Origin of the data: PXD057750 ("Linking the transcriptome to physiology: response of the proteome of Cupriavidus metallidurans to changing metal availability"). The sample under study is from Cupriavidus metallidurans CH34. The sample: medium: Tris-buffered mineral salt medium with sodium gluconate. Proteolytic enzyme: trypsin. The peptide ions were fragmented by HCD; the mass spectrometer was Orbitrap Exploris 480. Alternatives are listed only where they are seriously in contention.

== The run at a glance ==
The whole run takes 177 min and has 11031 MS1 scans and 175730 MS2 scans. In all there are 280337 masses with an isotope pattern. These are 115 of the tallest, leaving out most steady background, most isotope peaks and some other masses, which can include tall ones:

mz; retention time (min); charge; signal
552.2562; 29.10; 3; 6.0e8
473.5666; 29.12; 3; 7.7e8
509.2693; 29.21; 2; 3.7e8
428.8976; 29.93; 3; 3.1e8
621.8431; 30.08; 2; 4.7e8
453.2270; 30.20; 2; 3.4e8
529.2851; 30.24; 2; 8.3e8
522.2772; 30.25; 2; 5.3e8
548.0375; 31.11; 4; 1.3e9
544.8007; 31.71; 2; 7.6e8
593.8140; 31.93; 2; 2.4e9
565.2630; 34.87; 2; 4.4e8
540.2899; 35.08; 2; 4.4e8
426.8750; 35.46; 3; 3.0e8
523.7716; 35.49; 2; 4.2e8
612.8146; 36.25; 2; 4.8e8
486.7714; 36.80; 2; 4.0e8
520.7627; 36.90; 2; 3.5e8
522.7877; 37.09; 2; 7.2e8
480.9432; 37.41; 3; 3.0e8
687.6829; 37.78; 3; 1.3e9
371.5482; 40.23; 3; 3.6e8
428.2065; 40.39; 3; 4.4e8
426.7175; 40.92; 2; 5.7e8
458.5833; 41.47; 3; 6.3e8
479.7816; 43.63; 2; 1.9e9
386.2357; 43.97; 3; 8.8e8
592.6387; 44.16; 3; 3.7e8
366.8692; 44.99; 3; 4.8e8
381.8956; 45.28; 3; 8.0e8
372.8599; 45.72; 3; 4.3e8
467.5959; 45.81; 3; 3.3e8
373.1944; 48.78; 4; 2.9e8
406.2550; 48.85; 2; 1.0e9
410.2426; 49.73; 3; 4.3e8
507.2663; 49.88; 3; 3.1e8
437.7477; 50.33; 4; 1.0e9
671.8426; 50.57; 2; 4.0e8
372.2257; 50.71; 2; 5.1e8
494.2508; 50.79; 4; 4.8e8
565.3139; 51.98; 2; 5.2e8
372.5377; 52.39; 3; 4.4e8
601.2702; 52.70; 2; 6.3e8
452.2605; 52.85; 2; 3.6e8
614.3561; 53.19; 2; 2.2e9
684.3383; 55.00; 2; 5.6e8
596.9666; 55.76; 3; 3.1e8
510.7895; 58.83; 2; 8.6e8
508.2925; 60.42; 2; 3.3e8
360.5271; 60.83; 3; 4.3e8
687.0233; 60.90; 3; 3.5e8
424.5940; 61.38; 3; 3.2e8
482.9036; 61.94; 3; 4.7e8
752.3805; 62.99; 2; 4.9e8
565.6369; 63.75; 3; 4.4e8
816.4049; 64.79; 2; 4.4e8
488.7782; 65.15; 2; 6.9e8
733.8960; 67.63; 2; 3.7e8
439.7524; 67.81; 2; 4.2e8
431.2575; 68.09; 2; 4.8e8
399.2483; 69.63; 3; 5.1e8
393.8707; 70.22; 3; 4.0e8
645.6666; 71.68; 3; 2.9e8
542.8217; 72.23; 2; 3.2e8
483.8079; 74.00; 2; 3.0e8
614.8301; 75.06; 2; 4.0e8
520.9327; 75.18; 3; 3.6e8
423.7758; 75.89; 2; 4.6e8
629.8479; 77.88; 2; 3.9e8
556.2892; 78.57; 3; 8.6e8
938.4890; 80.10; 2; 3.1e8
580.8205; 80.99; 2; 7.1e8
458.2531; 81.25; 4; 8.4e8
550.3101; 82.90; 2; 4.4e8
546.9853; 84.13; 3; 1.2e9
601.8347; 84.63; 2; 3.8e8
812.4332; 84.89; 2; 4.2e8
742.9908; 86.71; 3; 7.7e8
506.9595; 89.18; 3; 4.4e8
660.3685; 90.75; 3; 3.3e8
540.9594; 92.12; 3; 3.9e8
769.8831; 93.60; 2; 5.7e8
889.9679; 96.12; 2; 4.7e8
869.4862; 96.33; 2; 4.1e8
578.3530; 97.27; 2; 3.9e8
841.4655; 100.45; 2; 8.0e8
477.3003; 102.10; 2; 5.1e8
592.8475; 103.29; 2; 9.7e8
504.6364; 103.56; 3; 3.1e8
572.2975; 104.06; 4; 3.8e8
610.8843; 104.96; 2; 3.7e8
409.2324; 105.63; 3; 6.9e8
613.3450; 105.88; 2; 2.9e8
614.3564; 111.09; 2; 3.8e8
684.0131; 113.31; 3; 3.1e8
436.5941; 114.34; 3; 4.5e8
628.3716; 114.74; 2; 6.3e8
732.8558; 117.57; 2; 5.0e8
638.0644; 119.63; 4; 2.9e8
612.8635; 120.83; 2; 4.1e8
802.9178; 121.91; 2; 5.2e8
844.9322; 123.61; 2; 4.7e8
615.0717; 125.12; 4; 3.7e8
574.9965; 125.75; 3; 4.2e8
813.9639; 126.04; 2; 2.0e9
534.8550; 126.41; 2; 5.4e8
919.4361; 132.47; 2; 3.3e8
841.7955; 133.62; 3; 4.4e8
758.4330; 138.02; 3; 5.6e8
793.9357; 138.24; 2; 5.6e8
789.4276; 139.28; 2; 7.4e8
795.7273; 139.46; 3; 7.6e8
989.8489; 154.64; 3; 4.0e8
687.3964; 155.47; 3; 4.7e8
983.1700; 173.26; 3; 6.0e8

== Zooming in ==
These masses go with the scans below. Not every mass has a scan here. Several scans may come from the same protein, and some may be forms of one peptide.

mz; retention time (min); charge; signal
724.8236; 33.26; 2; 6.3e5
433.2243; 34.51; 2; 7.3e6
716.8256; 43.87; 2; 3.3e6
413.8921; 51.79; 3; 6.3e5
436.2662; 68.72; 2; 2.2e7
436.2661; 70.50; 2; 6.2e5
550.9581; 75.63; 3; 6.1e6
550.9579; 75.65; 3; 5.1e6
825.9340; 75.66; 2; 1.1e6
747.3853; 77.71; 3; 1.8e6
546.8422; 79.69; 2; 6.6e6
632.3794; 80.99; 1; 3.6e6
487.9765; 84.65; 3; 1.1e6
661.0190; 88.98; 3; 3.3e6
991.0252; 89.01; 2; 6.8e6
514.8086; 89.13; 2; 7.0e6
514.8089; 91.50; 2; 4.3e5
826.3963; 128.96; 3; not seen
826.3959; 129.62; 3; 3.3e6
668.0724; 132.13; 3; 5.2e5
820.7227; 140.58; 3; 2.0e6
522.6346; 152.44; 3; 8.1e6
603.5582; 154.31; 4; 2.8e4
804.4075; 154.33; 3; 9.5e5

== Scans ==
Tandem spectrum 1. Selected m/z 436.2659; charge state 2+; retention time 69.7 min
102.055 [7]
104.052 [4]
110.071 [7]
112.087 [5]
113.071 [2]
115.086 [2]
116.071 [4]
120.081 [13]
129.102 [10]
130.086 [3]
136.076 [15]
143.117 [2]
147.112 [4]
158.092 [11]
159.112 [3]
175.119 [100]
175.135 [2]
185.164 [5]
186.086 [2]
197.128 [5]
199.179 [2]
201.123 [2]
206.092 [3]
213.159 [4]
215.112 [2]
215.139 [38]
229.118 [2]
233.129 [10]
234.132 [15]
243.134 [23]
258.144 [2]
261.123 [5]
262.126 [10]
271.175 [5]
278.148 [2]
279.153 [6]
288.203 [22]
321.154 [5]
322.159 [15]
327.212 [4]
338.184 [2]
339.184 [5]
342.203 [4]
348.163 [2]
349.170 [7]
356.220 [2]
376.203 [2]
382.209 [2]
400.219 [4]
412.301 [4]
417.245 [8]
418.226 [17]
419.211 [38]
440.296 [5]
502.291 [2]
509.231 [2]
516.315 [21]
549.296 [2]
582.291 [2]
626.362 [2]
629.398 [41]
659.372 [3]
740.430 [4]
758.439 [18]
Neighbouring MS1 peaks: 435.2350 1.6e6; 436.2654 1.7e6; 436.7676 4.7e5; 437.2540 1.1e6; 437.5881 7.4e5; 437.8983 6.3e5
Annotation: 175.12 [y1], 288.20 [y2], 417.25 [y3], 516.32 [y4], 629.40 [y5], 758.44 [y6], 243.13 [b2], 356.22 [b3], 158.09 [y1-NH3], 271.18 [y2-NH3], 400.22 [y3-NH3], 740.43 [y6-H2O], 215.14 [a2], 185.16 [int(IV-CO)], 201.12 [int(VE-CO)], 213.16 [int(IV)], 229.12 [int(VE)], 342.20 [int(EIV)], 102.06 [Imm-E], 112.09 [Imm-R-NH3]
Peptide: LEIVEIR
ID confidence: 95%
Lower-ranked matches: none in contention
Protein: NADPH-dependent FMN reductase (Rmet_2021, Q1LLS6)

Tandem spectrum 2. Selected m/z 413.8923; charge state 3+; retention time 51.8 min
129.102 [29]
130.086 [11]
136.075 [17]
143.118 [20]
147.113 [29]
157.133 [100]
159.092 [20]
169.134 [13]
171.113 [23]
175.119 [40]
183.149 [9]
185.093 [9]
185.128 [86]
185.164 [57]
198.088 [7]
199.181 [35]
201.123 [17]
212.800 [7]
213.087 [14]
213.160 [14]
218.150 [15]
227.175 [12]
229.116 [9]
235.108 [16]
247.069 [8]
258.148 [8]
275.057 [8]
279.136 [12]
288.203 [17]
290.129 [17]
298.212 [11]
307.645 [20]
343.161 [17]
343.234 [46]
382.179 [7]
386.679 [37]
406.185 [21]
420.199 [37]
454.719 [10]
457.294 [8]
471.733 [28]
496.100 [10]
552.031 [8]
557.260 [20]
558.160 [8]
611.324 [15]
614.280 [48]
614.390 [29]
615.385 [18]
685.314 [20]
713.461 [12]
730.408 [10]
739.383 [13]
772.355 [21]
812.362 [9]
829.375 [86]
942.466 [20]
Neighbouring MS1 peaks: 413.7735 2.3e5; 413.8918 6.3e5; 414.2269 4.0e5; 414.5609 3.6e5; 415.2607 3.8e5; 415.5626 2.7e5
Annotation: 175.12 [y1], 420.20 [y4], 557.26 [y5], 279.14 [y5 2+], 614.28 [y6], 307.65 [y6 2+], 685.31 [y7], 343.16 [y7 2+], 772.36 [y8], 386.68 [y8 2+], 829.38 [y9], 942.47 [y10], 471.73 [y10 2+], 185.13 [b2], 298.21 [b3], 406.19 [y9-H2O 2+], 157.13 [a2], 143.12 [int(LG-CO)], 171.11 [int(LG)], 199.18 [int(LL-CO)], 227.18 [int(LL)]
Peptide: LALLGSAGHGGMR
ID confidence: 99%
Lower-ranked matches: none in contention
Protein: Alpha/beta hydrolase fold protein (Rmet_4220, Q1LFI9)

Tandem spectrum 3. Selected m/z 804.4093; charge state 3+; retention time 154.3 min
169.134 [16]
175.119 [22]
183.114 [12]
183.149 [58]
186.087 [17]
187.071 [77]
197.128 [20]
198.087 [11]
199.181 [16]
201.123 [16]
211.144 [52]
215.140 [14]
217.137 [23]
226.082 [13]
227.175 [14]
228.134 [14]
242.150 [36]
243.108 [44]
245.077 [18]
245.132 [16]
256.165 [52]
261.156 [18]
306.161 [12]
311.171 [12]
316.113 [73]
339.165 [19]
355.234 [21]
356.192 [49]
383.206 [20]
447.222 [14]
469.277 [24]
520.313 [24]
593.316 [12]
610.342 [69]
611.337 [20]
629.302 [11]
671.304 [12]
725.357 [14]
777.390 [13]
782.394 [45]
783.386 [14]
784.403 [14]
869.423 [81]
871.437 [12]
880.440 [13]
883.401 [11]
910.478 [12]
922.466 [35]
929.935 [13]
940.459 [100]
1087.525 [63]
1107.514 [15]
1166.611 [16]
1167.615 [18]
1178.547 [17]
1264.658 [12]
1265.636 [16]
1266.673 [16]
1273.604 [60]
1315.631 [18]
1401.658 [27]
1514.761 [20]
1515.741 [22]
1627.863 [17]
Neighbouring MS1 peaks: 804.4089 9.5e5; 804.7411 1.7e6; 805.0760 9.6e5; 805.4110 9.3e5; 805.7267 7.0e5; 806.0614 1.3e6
Annotation: 175.12 [y1], 610.34 [y6], 782.39 [y8], 869.42 [y9], 940.46 [y10], 1087.53 [y11], 1273.60 [y12], 1401.66 [y13], 1514.76 [y14], 187.07 [b2], 316.11 [b3], 671.30 [b6], 593.32 [y6-NH3], 880.44 [b8-NH3], 199.18 [int(LL-CO)], 227.18 [int(LL)], 228.13 [int(IN)], 242.15 [int(QL)], 243.11 [int(NQ)], 245.08 [int(DE)], 355.23 [int(QLL)], 356.19 [int(INQ)], 469.28 [int(INQL)]
Peptide: ADEINQLLLQWFASGDGGLHAR
ID confidence: 99%
Lower-ranked matches: none in contention
Protein: Alpha/beta hydrolase fold protein (Rmet_4220, Q1LFI9)

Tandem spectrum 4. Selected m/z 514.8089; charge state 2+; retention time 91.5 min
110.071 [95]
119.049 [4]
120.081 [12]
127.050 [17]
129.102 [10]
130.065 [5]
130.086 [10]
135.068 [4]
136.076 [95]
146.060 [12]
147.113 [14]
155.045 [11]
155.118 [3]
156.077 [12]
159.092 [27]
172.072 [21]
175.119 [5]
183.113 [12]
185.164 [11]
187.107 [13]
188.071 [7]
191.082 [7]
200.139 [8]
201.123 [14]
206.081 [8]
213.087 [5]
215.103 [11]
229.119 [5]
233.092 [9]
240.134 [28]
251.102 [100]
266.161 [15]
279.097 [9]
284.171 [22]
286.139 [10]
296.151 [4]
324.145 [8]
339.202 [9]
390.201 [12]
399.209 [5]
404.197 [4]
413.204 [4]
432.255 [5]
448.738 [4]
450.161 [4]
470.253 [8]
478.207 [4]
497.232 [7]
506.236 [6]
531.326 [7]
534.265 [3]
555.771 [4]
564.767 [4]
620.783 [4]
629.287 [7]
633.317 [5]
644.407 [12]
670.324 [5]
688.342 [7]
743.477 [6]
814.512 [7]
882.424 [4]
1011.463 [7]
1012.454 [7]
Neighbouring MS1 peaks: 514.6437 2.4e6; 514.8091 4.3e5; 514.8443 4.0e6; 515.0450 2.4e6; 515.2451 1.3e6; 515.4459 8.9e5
Annotation: 175.12 [y1], 432.26 [y4], 531.33 [y5], 644.41 [y6], 743.48 [y7], 814.51 [y8], 215.10 [b2], 286.14 [b3], 187.11 [a2]
Peptide: DVAVLVGSLR
ID confidence: 90%
Lower-ranked matches: none in contention
Protein: NADPH-dependent FMN reductase (Rmet_2021, Q1LLS6)
Looks chimeric with: DYGNIVETFRPGHADYTYWHK/5 at m/z 514.64, with 147.11 [y1], 279.10 [b2], 284.17 [y2], 450.16 [b4], 470.25 [y3], 633.32 [y4], 1012.45 [y7]

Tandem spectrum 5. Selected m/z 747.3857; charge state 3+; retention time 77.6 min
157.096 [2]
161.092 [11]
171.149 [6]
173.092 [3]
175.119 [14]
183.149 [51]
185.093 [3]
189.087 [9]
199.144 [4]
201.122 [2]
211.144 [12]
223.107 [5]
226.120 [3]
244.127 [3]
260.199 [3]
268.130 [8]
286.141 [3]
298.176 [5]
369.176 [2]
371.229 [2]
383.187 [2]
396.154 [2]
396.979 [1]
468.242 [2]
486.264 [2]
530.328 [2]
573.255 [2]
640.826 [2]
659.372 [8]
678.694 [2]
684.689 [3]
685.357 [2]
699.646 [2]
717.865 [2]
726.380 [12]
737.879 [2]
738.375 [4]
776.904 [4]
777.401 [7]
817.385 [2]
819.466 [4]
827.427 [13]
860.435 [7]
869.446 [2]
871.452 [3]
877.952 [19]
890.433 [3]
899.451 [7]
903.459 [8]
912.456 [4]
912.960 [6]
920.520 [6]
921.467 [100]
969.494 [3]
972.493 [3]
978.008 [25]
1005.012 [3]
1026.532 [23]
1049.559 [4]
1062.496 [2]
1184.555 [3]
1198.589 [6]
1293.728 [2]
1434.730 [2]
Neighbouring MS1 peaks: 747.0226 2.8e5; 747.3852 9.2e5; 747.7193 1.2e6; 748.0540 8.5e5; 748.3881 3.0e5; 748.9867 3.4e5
Annotation: 175.12 [y1], 530.33 [y4], 659.37 [y5], 871.45 [y7], 972.49 [y8], 1198.59 [y10], 726.38 [y12 2+], 776.90 [y13 2+], 827.43 [y14 2+], 877.95 [y15 2+], 921.47 [y16 2+], 978.01 [y17 2+], 1026.53 [y18 2+], 684.69 [y18 3+], 189.09 [b2], 286.14 [b3], 685.36 [b13 2+], 912.46 [b17 2+], 1434.73 [y12-NH3], 717.87 [y12-NH3 2+], 869.45 [y15-NH3 2+], 912.96 [y16-NH3 2+], 969.49 [y17-NH3 2+], 268.13 [b3-H2O], 468.24 [b5-H2O], 903.46 [b17-H2O 2+], 161.09 [a2], 157.10 [int(SP-CO)], 183.15 [int(PI-CO)], 185.09 [int(SP)], 201.12 [int(IS)], 211.14 [int(PI)], 298.18 [int(SPI)], 777.40 [y13 2+ 13C]
Peptide: TSPISTTTPRPETPDEILER
ID confidence: 99%
Lower-ranked matches: none in contention
Protein: Alpha/beta hydrolase fold protein (Rmet_4220, Q1LFI9)

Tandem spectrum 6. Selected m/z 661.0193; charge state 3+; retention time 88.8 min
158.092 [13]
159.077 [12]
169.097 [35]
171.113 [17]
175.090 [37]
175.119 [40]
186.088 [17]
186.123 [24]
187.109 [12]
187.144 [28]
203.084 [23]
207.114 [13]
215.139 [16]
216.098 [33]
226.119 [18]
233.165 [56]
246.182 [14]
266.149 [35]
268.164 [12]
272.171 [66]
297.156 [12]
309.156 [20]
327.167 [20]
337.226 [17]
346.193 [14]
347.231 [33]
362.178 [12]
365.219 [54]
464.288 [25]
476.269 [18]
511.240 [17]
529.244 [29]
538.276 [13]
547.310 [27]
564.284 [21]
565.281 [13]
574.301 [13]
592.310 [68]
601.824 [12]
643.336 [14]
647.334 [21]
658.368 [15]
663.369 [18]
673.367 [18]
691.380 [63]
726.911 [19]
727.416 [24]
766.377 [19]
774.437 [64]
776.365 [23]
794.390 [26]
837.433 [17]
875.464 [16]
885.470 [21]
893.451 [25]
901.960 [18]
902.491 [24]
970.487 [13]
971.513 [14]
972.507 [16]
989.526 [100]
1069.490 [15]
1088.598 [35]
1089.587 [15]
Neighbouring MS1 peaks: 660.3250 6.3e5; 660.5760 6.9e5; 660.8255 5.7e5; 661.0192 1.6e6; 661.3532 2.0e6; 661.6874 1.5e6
Annotation: 246.18 [y2], 347.23 [y3], 476.27 [y4], 547.31 [y5], 774.44 [y7], 902.49 [y8], 989.53 [y9], 1088.60 [y10], 726.91 [y14 2+], 203.08 [b2], 529.24 [b6], 794.39 [b9], 893.45 [b10], 643.34 [y6-H2O], 885.47 [y8-NH3], 971.51 [y9-H2O], 972.51 [y9-NH3], 511.24 [b6-H2O], 776.37 [b9-H2O], 175.09 [a2], 226.12 [int(PAG)], 266.15 [int(PPA)], 268.16 [int(PAV)], 297.16 [int(APAG)], 327.17 [int(PAGT)], 365.22 [int(PPAV)], 464.29 [int(PPAVV)], 727.42 [y14 2+ 13C]
Peptide: MAPAGTPPAVVSQLNAETVK
ID confidence: 99%
Lower-ranked matches: none in contention
Protein: Extra-cytoplasmic Solute Receptor (bug, Q1LIR8)

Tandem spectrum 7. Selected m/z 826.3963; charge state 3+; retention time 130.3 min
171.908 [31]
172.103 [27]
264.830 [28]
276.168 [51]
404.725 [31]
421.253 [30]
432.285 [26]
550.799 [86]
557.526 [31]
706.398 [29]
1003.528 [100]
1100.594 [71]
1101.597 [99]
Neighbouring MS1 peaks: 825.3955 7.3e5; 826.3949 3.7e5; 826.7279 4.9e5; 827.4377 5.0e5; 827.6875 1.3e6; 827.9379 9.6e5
Annotation: 421.25 [y3], 706.40 [y5], 1003.53 [y8], 1100.59 [y9], 550.80 [y9 2+]
Peptide: QLSLYNQDDDANPPAEWVVFR
ID confidence: 60%
Lower-ranked matches: none in contention
Protein: NADPH-dependent FMN reductase (Rmet_2021, Q1LLS6), if the peptide is right

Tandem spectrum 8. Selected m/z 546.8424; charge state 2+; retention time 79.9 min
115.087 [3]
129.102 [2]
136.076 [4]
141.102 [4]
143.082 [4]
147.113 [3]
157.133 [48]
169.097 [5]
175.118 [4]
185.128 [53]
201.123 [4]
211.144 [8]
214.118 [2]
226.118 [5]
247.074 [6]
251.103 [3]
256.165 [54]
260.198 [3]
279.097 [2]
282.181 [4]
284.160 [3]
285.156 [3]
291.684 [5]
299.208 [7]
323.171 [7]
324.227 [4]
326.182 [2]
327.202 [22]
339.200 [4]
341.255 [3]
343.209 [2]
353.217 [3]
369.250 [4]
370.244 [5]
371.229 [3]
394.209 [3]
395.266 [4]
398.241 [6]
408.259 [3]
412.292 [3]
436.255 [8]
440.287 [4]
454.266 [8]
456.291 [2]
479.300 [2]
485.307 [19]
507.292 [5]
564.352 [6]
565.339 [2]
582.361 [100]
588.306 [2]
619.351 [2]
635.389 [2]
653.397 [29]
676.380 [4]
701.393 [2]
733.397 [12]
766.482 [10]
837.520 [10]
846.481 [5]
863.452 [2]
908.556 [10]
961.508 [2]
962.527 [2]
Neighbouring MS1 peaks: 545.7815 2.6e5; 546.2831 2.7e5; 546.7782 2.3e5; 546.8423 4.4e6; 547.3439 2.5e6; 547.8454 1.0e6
Annotation: 147.11 [y1], 260.20 [y2], 485.31 [y4], 582.36 [y5], 291.68 [y5 2+], 653.40 [y6], 766.48 [y7], 837.52 [y8], 908.56 [y9], 185.13 [b2], 256.17 [b3], 327.20 [b4], 440.29 [b5], 129.10 [y1-H2O], 370.24 [y3-H2O], 371.23 [y3-NH3], 565.34 [y5-NH3], 157.13 [a2], 299.21 [a4], 412.29 [a5], 115.09 [int(AA-CO)], 141.10 [int(AP-CO)], 143.08 [int(AA)], 169.10 [int(AP)], 226.12 [int(PQ)], 282.18 [int(LAP)], 323.17 [int(PPQ)], 339.20 [int(PQL)], 353.22 [int(ALAP)], 369.25 [int(LAAL)], 394.21 [int(APPQ)], 436.26 [int(PPQL)]
Peptide: ALAALAPPQLK
ID confidence: 99%
Lower-ranked matches: none in contention
Protein: NADPH-dependent FMN reductase (Rmet_2021, Q1LLS6)
Looks chimeric with: MDLGGYLPAR/2 at m/z 546.78, with 175.12 [y1], 247.07 [b2], 343.21 [y3], 456.29 [y4], 676.38 [y6], 733.40 [y7], 846.48 [y8], 961.51 [y9]

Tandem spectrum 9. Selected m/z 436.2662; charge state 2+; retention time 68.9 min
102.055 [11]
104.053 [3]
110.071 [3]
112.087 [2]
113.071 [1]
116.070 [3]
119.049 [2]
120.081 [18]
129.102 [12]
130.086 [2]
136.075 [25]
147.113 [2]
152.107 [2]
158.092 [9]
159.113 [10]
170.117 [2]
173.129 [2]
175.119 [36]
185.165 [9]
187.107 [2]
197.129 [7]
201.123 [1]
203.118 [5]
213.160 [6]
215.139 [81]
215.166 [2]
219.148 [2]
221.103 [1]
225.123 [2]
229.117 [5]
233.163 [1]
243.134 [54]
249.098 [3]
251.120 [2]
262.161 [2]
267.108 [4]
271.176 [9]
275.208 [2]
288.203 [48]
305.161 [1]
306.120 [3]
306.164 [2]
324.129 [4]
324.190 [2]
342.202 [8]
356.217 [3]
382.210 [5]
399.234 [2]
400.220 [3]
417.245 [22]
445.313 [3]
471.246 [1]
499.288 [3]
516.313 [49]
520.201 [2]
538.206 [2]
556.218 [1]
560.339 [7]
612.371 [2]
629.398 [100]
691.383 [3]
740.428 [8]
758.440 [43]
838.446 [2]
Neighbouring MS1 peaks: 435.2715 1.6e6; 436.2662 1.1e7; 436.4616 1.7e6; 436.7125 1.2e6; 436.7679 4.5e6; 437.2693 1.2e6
The same precursor as scan 1. Recurring here: that scan's b2, b3, y1, y2, y3, y4, y5 and y6.
Annotation: 175.12 [y1], 288.20 [y2], 417.25 [y3], 516.31 [y4], 629.40 [y5], 758.44 [y6], 243.13 [b2], 356.22 [b3], 158.09 [y1-NH3], 271.18 [y2-NH3], 399.23 [y3-H2O], 400.22 [y3-NH3], 499.29 [y4-NH3], 612.37 [y5-NH3], 740.43 [y6-H2O], 225.12 [b2-H2O], 215.14 [a2], 185.17 [int(IV-CO)], 201.12 [int(VE-CO)], 213.16 [int(IV)], 229.12 [int(VE)], 324.19 [int(EIV-H2O)], 342.20 [int(EIV)], 471.25 [int(EIVE)], 102.06 [Imm-E], 112.09 [Imm-R-NH3]
Peptide: LEIVEIR
ID confidence: 95%
Lower-ranked matches: none in contention
Protein: NADPH-dependent FMN reductase (Rmet_2021, Q1LLS6)

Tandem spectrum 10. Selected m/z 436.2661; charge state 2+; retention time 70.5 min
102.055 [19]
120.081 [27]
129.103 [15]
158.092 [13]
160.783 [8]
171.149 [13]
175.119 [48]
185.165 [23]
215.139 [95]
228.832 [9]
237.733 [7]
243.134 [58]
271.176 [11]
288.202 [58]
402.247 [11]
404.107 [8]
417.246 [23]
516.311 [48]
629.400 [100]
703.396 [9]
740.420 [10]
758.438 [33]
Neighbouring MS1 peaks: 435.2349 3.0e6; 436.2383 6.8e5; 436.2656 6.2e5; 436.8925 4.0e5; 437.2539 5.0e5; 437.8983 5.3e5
Same precursor as scan 9, but 2 min later. The peaks in common include scan 9's b2, y1, y2, y3, y4, y5 and y6.
Annotation: 175.12 [y1], 288.20 [y2], 417.25 [y3], 516.31 [y4], 629.40 [y5], 758.44 [y6], 243.13 [b2], 158.09 [y1-NH3], 271.18 [y2-NH3], 215.14 [a2], 102.06 [Imm-E]
Peptide: LEIVEIR
ID confidence: 95%
Lower-ranked matches: none in contention
Protein: NADPH-dependent FMN reductase (Rmet_2021, Q1LLS6)

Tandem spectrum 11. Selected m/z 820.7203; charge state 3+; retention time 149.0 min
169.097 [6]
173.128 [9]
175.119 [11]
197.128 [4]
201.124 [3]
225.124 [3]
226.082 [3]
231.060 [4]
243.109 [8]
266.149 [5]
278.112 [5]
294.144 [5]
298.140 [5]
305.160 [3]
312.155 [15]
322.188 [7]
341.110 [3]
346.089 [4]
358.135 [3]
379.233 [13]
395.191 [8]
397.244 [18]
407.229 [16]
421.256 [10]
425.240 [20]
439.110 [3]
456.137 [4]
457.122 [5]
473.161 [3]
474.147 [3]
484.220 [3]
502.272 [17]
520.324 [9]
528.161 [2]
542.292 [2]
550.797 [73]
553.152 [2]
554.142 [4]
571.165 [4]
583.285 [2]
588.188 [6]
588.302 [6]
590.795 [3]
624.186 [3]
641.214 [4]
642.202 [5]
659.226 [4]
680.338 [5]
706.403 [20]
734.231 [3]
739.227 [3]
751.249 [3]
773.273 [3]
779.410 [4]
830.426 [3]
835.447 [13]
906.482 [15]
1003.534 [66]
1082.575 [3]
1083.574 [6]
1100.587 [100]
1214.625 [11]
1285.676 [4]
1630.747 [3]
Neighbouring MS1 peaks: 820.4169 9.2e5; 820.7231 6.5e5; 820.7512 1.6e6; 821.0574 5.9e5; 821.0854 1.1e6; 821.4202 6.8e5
Annotation: 175.12 [y1], 322.19 [y2], 421.26 [y3], 520.32 [y4], 706.40 [y5], 835.45 [y6], 906.48 [y7], 1003.53 [y8], 502.27 [y8 2+], 1100.59 [y9], 550.80 [y9 2+], 1214.63 [y10], 1285.68 [y11], 1630.75 [y14], 225.12 [b2], 312.16 [b3], 425.24 [b4], 588.30 [b5], 305.16 [y2-NH3], 1082.58 [y9-H2O], 294.14 [b3-H2O], 407.23 [b4-H2O], 197.13 [a2], 397.24 [a4], 169.10 [int(PA)], 173.13 [int(LS-CO)], 201.12 [int(LS)], 231.06 [int(DD)], 243.11 [int(NQ)], 266.15 [int(PPA)], 278.11 [int(YN)], 298.14 [int(PAE)], 346.09 [int(DDD)], 358.14 [int(NQD)], 395.19 [int(PPAE)], 473.16 [int(NQDD)], 474.15 [int(QDDD)], 484.22 [int(PAEW)], 583.29 [int(PAEWV)], 680.34 [int(PPAEWV)]
Peptide: [-17.0265]-QLSLYNQDDDANPPAEWVVFR
ID confidence: 99%
Lower-ranked matches: none in contention
Protein: NADPH-dependent FMN reductase (Rmet_2021, Q1LLS6)

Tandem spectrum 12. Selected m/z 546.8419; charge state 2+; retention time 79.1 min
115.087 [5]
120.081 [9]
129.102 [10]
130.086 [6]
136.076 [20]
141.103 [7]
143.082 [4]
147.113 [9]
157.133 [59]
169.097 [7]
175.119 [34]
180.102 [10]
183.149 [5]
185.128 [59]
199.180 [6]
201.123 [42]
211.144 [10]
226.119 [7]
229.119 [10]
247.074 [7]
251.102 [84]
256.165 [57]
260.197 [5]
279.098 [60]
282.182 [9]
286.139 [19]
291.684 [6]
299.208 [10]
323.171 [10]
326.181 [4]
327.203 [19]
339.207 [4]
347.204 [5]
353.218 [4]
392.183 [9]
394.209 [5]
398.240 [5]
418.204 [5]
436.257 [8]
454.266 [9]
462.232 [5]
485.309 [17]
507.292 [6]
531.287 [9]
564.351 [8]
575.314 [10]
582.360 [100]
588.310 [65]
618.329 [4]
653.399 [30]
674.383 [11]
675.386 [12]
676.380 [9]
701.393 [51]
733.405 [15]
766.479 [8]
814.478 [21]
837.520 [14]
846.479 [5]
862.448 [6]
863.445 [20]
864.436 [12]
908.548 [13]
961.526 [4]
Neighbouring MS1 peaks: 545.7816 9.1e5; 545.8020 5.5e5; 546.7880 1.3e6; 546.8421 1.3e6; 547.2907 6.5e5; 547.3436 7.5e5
The same precursor as scan 8. Shared peaks include that scan's y2, y4, y5, y5 2+, y6, y7, y8 and y9.
Annotation: 147.11 [y1], 260.20 [y2], 485.31 [y4], 582.36 [y5], 291.68 [y5 2+], 653.40 [y6], 766.48 [y7], 837.52 [y8], 908.55 [y9], 185.13 [b2], 256.17 [b3], 327.20 [b4], 129.10 [y1-H2O], 130.09 [y1-NH3], 157.13 [a2], 299.21 [a4], 282.18 [int(LAP)], 323.17 [int(PPQ)], 353.22 [int(ALAP)], 394.21 [int(APPQ)], 436.26 [int(PPQL)]
Peptide: ALAALAPPQLK
ID confidence: 99%
Lower-ranked matches: none in contention
Protein: NADPH-dependent FMN reductase (Rmet_2021, Q1LLS6)
Looks chimeric with: DYLLGLQDR/2 at m/z 546.79, with 175.12 [y1], 279.10 [b2], 392.18 [b3], 418.20 [y3], 531.29 [y4], 588.31 [y5], 701.39 [y6], 814.48 [y7]

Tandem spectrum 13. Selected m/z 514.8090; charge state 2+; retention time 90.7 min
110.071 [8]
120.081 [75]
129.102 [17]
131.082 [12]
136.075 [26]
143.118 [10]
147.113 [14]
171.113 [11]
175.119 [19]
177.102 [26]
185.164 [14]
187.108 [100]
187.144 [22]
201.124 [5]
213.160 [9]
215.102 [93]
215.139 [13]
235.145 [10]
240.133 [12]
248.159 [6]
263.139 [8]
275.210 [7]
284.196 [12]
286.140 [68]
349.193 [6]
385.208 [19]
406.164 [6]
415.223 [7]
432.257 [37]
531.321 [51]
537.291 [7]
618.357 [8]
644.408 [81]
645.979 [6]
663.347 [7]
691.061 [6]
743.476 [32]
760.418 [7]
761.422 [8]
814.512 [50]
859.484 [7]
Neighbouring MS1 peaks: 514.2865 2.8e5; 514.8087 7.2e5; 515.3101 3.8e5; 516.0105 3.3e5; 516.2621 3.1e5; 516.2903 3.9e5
The same precursor as scan 4. Shared peaks include that scan's b2, b3, y1, y4, y5, y6, y7 and y8.
Annotation: 175.12 [y1], 432.26 [y4], 531.32 [y5], 644.41 [y6], 743.48 [y7], 814.51 [y8], 215.10 [b2], 286.14 [b3], 385.21 [b4], 187.11 [a2], 143.12 [int(VA-CO)], 171.11 [int(VA)], 185.16 [int(VL-CO)], 201.12 [int(SL)], 213.16 [int(VL)], 284.20 [int(AVL)]
Peptide: DVAVLVGSLR
ID confidence: 99%
Lower-ranked matches: none in contention
Protein: NADPH-dependent FMN reductase (Rmet_2021, Q1LLS6)

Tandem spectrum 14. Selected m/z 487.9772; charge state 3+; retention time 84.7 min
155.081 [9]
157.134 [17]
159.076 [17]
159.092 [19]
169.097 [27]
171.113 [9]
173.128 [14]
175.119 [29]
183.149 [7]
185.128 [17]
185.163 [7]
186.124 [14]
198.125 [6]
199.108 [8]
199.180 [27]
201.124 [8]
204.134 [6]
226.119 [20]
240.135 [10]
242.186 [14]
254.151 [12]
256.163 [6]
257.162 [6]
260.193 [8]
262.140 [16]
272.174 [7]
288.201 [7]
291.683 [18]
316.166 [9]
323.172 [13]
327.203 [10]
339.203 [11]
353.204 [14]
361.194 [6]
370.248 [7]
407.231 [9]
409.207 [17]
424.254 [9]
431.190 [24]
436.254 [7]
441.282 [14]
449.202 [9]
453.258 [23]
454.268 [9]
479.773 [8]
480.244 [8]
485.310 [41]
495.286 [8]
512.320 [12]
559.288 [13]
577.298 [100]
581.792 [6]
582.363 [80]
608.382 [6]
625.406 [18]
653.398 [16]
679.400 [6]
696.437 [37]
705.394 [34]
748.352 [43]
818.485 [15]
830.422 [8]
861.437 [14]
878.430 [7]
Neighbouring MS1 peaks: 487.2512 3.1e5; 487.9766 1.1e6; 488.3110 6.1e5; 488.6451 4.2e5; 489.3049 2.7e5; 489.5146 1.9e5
Annotation: 260.19 [y2], 485.31 [y4], 582.36 [y5], 291.68 [y5 2+], 653.40 [y6], 327.20 [y6 2+], 185.13 [b2], 370.25 [b3], 441.28 [b4], 625.41 [b6], 696.44 [b7], 242.19 [y2-H2O], 424.25 [b4-NH3], 608.38 [b6-NH3], 157.13 [a2], 256.16 [int(ALA)], 323.17 [int(PPQ)], 339.20 [int(PQL)], 436.25 [int(PPQL)]
Peptide: LAK[+57.0215]ALAALAPPQLK
ID confidence: 45%
Lower-ranked matches: [+57.0215]-LAKALAALAPPQLK (25%)
The site of the modification is ambiguous.
Protein: NADPH-dependent FMN reductase (Rmet_2021, Q1LLS6), if the peptide is right

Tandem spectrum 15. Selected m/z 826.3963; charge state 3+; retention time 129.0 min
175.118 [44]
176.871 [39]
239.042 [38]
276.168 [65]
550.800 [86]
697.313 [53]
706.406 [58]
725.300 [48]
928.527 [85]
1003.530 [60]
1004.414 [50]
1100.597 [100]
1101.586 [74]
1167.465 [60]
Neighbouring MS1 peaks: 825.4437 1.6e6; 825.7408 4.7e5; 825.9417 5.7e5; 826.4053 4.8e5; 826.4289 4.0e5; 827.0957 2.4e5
Against scan 11, this peptide measures about 17.03 Da heavier. Recurring here: scan 11's y1, y5, y8, y9 and y9 2+.
Annotation: 175.12 [y1], 706.41 [y5], 1003.53 [y8], 1100.60 [y9], 550.80 [y9 2+]
Peptide: QLSLYNQDDDANPPAEWVVFR
ID confidence: 60%
Lower-ranked matches: none in contention
Protein: NADPH-dependent FMN reductase (Rmet_2021, Q1LLS6), if the peptide is right

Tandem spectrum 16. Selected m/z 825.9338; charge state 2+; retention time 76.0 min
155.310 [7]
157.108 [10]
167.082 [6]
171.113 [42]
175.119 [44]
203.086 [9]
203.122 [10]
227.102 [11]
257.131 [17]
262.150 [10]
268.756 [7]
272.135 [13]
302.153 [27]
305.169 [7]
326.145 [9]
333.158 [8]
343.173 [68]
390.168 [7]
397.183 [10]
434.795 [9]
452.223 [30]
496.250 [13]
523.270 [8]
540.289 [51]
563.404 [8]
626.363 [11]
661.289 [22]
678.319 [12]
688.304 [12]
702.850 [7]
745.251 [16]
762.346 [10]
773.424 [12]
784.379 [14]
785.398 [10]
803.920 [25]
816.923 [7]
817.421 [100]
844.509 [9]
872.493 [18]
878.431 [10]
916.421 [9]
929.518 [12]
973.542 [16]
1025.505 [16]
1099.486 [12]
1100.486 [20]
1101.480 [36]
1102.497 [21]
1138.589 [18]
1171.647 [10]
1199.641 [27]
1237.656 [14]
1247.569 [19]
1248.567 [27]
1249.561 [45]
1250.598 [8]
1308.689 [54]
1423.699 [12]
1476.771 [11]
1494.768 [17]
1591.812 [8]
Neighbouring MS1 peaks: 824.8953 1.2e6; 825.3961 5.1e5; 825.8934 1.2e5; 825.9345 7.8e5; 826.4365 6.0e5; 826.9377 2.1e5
Annotation: 175.12 [y1], 452.22 [y3], 678.32 [y5], 878.43 [y7], 1025.51 [y8], 1138.59 [y9], 1237.66 [y10], 1308.69 [y11], 1423.70 [y12], 1494.77 [y13], 343.17 [b3], 626.36 [b6], 773.42 [b7], 872.49 [b8], 973.54 [b9], 1199.64 [b11], 157.11 [y1-H2O], 272.14 [y2-NH3], 661.29 [y5-NH3], 762.35 [y6-NH3], 326.15 [b3-NH3], 397.18 [b4-NH3], 496.25 [b5-NH3], 1171.65 [a11], 816.92 [p-H2O 2+], 817.42 [p-NH3 2+], 171.11 [int(AV)], 227.10 [int(PE)], 390.17 [int(PEY)]
Peptide: RADAVLFVTPEYNR
ID confidence: 99%
Lower-ranked matches: none in contention
Protein: NADPH-dependent FMN reductase (Rmet_2021, Q1LLS6)

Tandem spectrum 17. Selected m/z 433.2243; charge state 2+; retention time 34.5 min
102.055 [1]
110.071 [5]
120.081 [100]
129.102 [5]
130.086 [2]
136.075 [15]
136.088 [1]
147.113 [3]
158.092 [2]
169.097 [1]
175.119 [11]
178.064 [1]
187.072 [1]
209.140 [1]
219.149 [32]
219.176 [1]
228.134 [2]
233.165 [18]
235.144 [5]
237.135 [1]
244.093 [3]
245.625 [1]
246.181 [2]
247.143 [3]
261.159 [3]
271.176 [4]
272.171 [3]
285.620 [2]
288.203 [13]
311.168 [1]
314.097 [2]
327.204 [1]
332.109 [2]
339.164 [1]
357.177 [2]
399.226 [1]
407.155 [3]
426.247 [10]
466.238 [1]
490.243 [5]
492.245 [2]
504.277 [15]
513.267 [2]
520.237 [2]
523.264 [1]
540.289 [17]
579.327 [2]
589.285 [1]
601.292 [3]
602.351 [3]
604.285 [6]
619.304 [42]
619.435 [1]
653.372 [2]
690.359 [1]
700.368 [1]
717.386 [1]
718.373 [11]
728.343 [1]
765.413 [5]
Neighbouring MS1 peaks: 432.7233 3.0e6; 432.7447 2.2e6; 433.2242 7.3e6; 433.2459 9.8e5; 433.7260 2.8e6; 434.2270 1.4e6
Annotation: 175.12 [y1], 288.20 [y2], 504.28 [y4], 619.30 [y5], 718.37 [y6], 247.14 [b2], 158.09 [y1-NH3], 271.18 [y2-NH3], 601.29 [y5-H2O], 700.37 [y6-H2O], 219.15 [a2], 314.10 [int(DSE-H2O)], 332.11 [int(DSE)], 102.06 [Imm-E], 120.08 [Imm-F]
Peptide: FVDSEIR
ID confidence: 99%
Lower-ranked matches: none in contention
Protein: Extra-cytoplasmic Solute Receptor (bug, Q1LIR8)

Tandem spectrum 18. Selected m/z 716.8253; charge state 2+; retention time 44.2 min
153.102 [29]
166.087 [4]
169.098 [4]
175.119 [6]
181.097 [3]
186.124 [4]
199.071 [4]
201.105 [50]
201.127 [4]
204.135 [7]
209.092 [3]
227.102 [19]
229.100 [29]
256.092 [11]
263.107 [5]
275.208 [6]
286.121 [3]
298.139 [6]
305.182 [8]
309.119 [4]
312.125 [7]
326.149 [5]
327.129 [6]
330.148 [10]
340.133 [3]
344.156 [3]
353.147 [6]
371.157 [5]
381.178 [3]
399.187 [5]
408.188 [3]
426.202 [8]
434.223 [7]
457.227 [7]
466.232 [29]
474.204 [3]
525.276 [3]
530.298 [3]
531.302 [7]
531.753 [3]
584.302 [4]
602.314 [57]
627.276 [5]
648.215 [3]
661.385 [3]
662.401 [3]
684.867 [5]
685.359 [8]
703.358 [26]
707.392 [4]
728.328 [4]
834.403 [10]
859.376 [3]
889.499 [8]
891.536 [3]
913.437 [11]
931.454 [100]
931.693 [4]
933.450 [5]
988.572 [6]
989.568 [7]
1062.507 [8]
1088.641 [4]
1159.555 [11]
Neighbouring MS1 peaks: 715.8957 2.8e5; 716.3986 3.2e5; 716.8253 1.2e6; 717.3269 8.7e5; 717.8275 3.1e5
Annotation: 204.14 [y2], 305.18 [y3], 434.22 [y4], 602.31 [y6], 703.36 [y7], 834.40 [y8], 931.45 [y9], 466.23 [y9 2+], 1062.51 [y10], 531.75 [y10 2+], 1159.56 [y11], 371.16 [b4], 186.12 [y2-H2O], 584.30 [y6-H2O], 685.36 [y7-H2O], 913.44 [y9-H2O], 457.23 [y9-H2O 2+], 256.09 [b3-H2O], 353.15 [b4-H2O], 169.10 [int(PA)], 201.11 [int(PM-CO)], 209.09 [int(EP-H2O)], 227.10 [int(EP)], 229.10 [int(PM)], 298.14 [int(PAE)], 330.15 [int(PMT)], 399.19 [int(TPAE)]
Peptide: GSEPMPMTPAETGK
ID confidence: 99%
Lower-ranked matches: none in contention
Protein: Extra-cytoplasmic Solute Receptor (bug, Q1LIR8)
Looks chimeric with: QSQVVIDSIADKK/2 at m/z 715.90, with 275.21 [y2], 344.16 [b3], 661.39 [y6], 889.50 [y8], 988.57 [y9]

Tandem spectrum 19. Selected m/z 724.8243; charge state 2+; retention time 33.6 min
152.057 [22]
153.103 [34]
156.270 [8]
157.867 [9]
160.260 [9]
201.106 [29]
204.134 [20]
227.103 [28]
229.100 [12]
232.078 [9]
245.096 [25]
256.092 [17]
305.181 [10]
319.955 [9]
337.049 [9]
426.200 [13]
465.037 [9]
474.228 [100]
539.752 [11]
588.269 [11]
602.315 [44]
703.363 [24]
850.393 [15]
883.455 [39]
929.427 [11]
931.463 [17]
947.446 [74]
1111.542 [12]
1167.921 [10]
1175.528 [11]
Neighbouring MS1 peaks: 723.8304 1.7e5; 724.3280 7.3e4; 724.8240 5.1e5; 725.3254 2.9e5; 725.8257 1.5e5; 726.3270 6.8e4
Relative to scan 18, this peptide measures about 16.00 Da heavier. Shared peaks include that scan's y2, y3, y6 and y7. Moved by the same mass, divided by the ion's charge: that scan's y8 to 850.39, y9 to 947.45, y9 2+ to 474.23, y10 2+ to 539.75, y11 to 1175.53.
Annotation: 204.13 [y2], 305.18 [y3], 602.32 [y6], 703.36 [y7], 850.39 [y8], 947.45 [y9], 474.23 [y9 2+], 539.75 [y10 2+], 1175.53 [y11], 588.27 [y11 2+], 883.46 [y9-CH4SO], 929.43 [y9-H2O], 1111.54 [y11-CH4SO], 256.09 [b3-H2O], 201.11 [int(PM-CO)], 227.10 [int(EP)], 229.10 [int(PM)], 245.10 [int(PM[+15.9949])]
Peptide: GSEPMPM[+15.9949]TPAETGK
ID confidence: 99%
Lower-ranked matches: none in contention
Protein: Extra-cytoplasmic Solute Receptor (bug, Q1LIR8)

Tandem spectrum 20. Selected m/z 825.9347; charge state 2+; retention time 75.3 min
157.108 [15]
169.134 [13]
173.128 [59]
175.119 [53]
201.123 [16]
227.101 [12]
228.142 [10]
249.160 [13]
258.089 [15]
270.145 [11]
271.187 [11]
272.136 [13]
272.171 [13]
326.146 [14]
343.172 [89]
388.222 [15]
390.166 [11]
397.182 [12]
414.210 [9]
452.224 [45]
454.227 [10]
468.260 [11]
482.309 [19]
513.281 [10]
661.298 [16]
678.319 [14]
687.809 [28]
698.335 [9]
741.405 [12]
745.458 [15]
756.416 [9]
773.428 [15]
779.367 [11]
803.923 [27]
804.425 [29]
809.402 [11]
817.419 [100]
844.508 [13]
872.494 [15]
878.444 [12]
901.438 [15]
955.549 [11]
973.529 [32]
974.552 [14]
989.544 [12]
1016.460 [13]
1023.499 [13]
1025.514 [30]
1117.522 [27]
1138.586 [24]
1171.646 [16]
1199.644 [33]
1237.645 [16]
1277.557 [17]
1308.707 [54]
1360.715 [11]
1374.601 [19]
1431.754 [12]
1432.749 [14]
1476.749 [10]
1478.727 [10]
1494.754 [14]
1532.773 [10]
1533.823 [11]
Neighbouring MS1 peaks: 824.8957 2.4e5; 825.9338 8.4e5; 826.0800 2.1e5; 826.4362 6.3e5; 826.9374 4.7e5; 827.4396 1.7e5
The same precursor as scan 16. Shared peaks include scan 16's y3, y5, y7, y8, y9, y10, y11 and y13.
Annotation: 175.12 [y1], 452.22 [y3], 678.32 [y5], 779.37 [y6], 878.44 [y7], 1025.51 [y8], 1138.59 [y9], 1237.65 [y10], 1308.71 [y11], 1494.75 [y13], 228.14 [b2], 343.17 [b3], 414.21 [b4], 513.28 [b5], 773.43 [b7], 872.49 [b8], 973.53 [b9], 1199.64 [b11], 1476.75 [b13], 157.11 [y1-H2O], 272.14 [y2-NH3], 661.30 [y5-NH3], 326.15 [b3-NH3], 397.18 [b4-NH3], 756.42 [b7-NH3], 955.55 [b9-H2O], 844.51 [a8], 1171.65 [a11], 817.42 [p-NH3 2+], 173.13 [int(VT-CO)], 201.12 [int(VT)], 227.10 [int(PE)], 390.17 [int(PEY)]
Peptide: RADAVLFVTPEYNR
ID confidence: 99%
Lower-ranked matches: none in contention
Protein: NADPH-dependent FMN reductase (Rmet_2021, Q1LLS6)

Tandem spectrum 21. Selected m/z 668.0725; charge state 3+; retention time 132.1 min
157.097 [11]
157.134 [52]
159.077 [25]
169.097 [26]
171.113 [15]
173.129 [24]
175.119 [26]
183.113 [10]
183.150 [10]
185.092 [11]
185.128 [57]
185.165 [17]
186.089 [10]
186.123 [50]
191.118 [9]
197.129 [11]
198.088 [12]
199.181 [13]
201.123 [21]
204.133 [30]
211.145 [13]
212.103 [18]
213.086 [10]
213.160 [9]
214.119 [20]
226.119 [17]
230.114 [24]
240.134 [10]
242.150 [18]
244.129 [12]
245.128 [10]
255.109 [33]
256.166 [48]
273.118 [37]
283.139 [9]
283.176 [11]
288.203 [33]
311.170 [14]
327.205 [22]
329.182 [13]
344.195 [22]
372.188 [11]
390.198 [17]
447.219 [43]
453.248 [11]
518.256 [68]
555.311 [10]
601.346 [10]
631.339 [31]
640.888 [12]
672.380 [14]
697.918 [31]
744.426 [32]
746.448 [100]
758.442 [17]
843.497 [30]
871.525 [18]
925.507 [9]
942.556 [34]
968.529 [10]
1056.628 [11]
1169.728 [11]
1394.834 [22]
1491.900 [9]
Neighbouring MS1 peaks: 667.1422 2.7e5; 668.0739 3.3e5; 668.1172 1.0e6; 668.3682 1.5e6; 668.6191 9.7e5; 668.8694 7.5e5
Relative to scan 8, the neutral mass is about 909.53 Da heavier. Shared peaks include that scan's b2, b3 and b4. Moved by the same mass, divided by the ion's charge: scan 8's y1 to 1056.63 (y8 here), y2 to 1169.73 (y9 here), y4 to 1394.83 (y11 here), y5 to 1491.90 (y12 here), y5 2+ to 746.45 (y12 2+ here).
Annotation: 175.12 [y1], 288.20 [y2], 758.44 [y6], 871.53 [y7], 1056.63 [y8], 1169.73 [y9], 1394.83 [y11], 697.92 [y11 2+], 1491.90 [y12], 746.45 [y12 2+], 185.13 [b2], 256.17 [b3], 327.21 [b4], 640.89 [y10-NH3 2+], 157.13 [a2]
Peptide: ALAALAPPQLK[+57.0215]LEIVEIR
ID confidence: 90%
Lower-ranked matches: none in contention
Protein: NADPH-dependent FMN reductase (Rmet_2021, Q1LLS6)

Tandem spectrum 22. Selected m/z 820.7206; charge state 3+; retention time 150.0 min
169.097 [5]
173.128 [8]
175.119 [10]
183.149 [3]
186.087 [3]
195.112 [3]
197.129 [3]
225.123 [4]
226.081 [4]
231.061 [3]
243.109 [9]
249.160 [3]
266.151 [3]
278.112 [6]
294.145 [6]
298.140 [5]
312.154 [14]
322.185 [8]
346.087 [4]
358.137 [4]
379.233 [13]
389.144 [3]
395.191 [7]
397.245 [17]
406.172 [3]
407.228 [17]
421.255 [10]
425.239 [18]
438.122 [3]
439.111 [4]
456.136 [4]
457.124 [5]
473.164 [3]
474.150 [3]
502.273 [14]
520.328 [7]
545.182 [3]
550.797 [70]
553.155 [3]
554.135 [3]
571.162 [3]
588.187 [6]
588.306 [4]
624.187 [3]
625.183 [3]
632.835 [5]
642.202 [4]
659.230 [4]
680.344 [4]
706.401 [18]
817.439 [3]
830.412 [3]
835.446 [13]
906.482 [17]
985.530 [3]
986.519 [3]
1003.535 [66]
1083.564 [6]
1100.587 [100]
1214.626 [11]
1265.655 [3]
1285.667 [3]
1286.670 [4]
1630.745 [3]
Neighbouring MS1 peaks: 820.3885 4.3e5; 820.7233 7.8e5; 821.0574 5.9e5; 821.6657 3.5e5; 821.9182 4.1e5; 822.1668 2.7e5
The same precursor as scan 11. The peaks in common include that scan's y7, y8, y8 2+, y9, y9 2+, y10, y11 and y14.
Annotation: 175.12 [y1], 322.19 [y2], 421.26 [y3], 520.33 [y4], 706.40 [y5], 835.45 [y6], 906.48 [y7], 1003.54 [y8], 502.27 [y8 2+], 1100.59 [y9], 550.80 [y9 2+], 1214.63 [y10], 1285.67 [y11], 1630.75 [y14], 225.12 [b2], 312.15 [b3], 425.24 [b4], 588.31 [b5], 817.44 [y6-H2O], 985.53 [y8-H2O], 1083.56 [y9-NH3], 294.15 [b3-H2O], 407.23 [b4-H2O], 197.13 [a2], 397.25 [a4], 169.10 [int(PA)], 186.09 [int(AN)], 195.11 [int(PP)], 231.06 [int(DD)], 243.11 [int(NQ)], 266.15 [int(PPA)], 278.11 [int(YN)], 298.14 [int(PAE)], 346.09 [int(DDD)], 358.14 [int(NQD)], 395.19 [int(PPAE)], 406.17 [int(YNQ)], 473.16 [int(NQDD)], 474.15 [int(QDDD)], 680.34 [int(PPAEWV)], 1286.67 [y11 13C]
Peptide: [-17.0265]-QLSLYNQDDDANPPAEWVVFR
ID confidence: 99%
Lower-ranked matches: none in contention
Protein: NADPH-dependent FMN reductase (Rmet_2021, Q1LLS6)

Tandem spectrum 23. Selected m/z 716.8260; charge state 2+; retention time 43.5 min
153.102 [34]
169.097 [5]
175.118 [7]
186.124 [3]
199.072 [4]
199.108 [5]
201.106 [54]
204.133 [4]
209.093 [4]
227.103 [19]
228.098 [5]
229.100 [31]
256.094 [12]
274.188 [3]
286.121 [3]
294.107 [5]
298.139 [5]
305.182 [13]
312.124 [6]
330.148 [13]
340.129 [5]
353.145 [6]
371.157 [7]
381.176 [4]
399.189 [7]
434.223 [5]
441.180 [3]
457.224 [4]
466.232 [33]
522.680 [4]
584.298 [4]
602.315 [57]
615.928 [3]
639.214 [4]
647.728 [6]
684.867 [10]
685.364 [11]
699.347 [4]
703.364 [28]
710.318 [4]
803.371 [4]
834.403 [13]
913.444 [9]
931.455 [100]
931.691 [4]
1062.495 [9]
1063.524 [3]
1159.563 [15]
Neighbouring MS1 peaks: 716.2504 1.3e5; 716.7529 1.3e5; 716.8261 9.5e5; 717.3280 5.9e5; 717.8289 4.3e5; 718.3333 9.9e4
Same precursor as scan 18. Recurring here: that scan's y3, y4, y6, y7, y8, y9, y9 2+ and y10.
Annotation: 204.13 [y2], 305.18 [y3], 434.22 [y4], 602.32 [y6], 703.36 [y7], 834.40 [y8], 931.46 [y9], 466.23 [y9 2+], 1062.50 [y10], 371.16 [b4], 186.12 [y2-H2O], 913.44 [y9-H2O], 457.22 [y9-H2O 2+], 256.09 [b3-H2O], 353.15 [b4-H2O], 169.10 [int(PA)], 199.11 [int(TP)], 201.11 [int(PM-CO)], 209.09 [int(EP-H2O)], 227.10 [int(EP)], 229.10 [int(PM)], 298.14 [int(PAE)], 330.15 [int(PMT)], 399.19 [int(TPAE)]
Peptide: GSEPMPMTPAETGK
ID confidence: 99%
Lower-ranked matches: none in contention
Protein: Extra-cytoplasmic Solute Receptor (bug, Q1LIR8)

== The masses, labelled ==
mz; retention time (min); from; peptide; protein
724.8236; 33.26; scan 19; GSEPMPM[+15.9949]TPAETGK; bug
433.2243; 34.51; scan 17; FVDSEIR; bug
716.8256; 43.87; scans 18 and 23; GSEPMPMTPAETGK; bug
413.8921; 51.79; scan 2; LALLGSAGHGGMR; Alpha/beta hydrolase fold protein (Q1LFI9)
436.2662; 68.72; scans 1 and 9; LEIVEIR; NADPH-dependent FMN reductase (Q1LLS6)
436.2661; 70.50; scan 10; LEIVEIR; NADPH-dependent FMN reductase (Q1LLS6)
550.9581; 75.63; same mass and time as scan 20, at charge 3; RADAVLFVTPEYNR; NADPH-dependent FMN reductase (Q1LLS6)
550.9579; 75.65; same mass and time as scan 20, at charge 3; RADAVLFVTPEYNR; NADPH-dependent FMN reductase (Q1LLS6)
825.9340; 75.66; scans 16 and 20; RADAVLFVTPEYNR; NADPH-dependent FMN reductase (Q1LLS6)
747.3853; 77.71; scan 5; TSPISTTTPRPETPDEILER; Alpha/beta hydrolase fold protein (Q1LFI9)
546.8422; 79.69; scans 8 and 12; ALAALAPPQLK; NADPH-dependent FMN reductase (Q1LLS6)
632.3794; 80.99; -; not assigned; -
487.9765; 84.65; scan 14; LAK[+57.0215]ALAALAPPQLK (only a guess); NADPH-dependent FMN reductase (Q1LLS6), if the peptide is right
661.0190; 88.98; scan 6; MAPAGTPPAVVSQLNAETVK; bug
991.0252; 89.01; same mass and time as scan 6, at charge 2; MAPAGTPPAVVSQLNAETVK; bug
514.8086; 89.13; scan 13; DVAVLVGSLR; NADPH-dependent FMN reductase (Q1LLS6)
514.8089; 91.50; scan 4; DVAVLVGSLR; NADPH-dependent FMN reductase (Q1LLS6)
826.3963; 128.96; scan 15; QLSLYNQDDDANPPAEWVVFR (uncertain); NADPH-dependent FMN reductase (Q1LLS6), if the peptide is right
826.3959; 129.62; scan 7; QLSLYNQDDDANPPAEWVVFR (uncertain); NADPH-dependent FMN reductase (Q1LLS6), if the peptide is right
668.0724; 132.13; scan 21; ALAALAPPQLK[+57.0215]LEIVEIR; NADPH-dependent FMN reductase (Q1LLS6)
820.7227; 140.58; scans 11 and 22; [-17.0265]-QLSLYNQDDDANPPAEWVVFR; NADPH-dependent FMN reductase (Q1LLS6)
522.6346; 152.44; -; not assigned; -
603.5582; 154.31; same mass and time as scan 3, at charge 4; ADEINQLLLQWFASGDGGLHAR; Alpha/beta hydrolase fold protein (Q1LFI9)
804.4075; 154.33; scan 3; ADEINQLLLQWFASGDGGLHAR; Alpha/beta hydrolase fold protein (Q1LFI9)

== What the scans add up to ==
- Scans 1, 4, 8, 9, 10, 11, 12, 13, 16, 20, 21 and 22: 6 peptides of NADPH-dependent FMN reductase (Rmet_2021, Q1LLS6). These scans cover residues 6-15, 26-64 and 69-82 of its 186 residues. Scans 7, 14 and 15 may belong here too.
- Scans 2, 3 and 5: 3 peptides of Alpha/beta hydrolase fold protein (Rmet_4220, Q1LFI9). These scans cover residues 2-21, 145-157 and 277-298 of its 298 residues.
- Scans 6, 17, 18, 19 and 23: 3 peptides of Extra-cytoplasmic Solute Receptor (bug, Q1LIR8). These scans cover residues 264-283 and 298-318 of its 332 residues.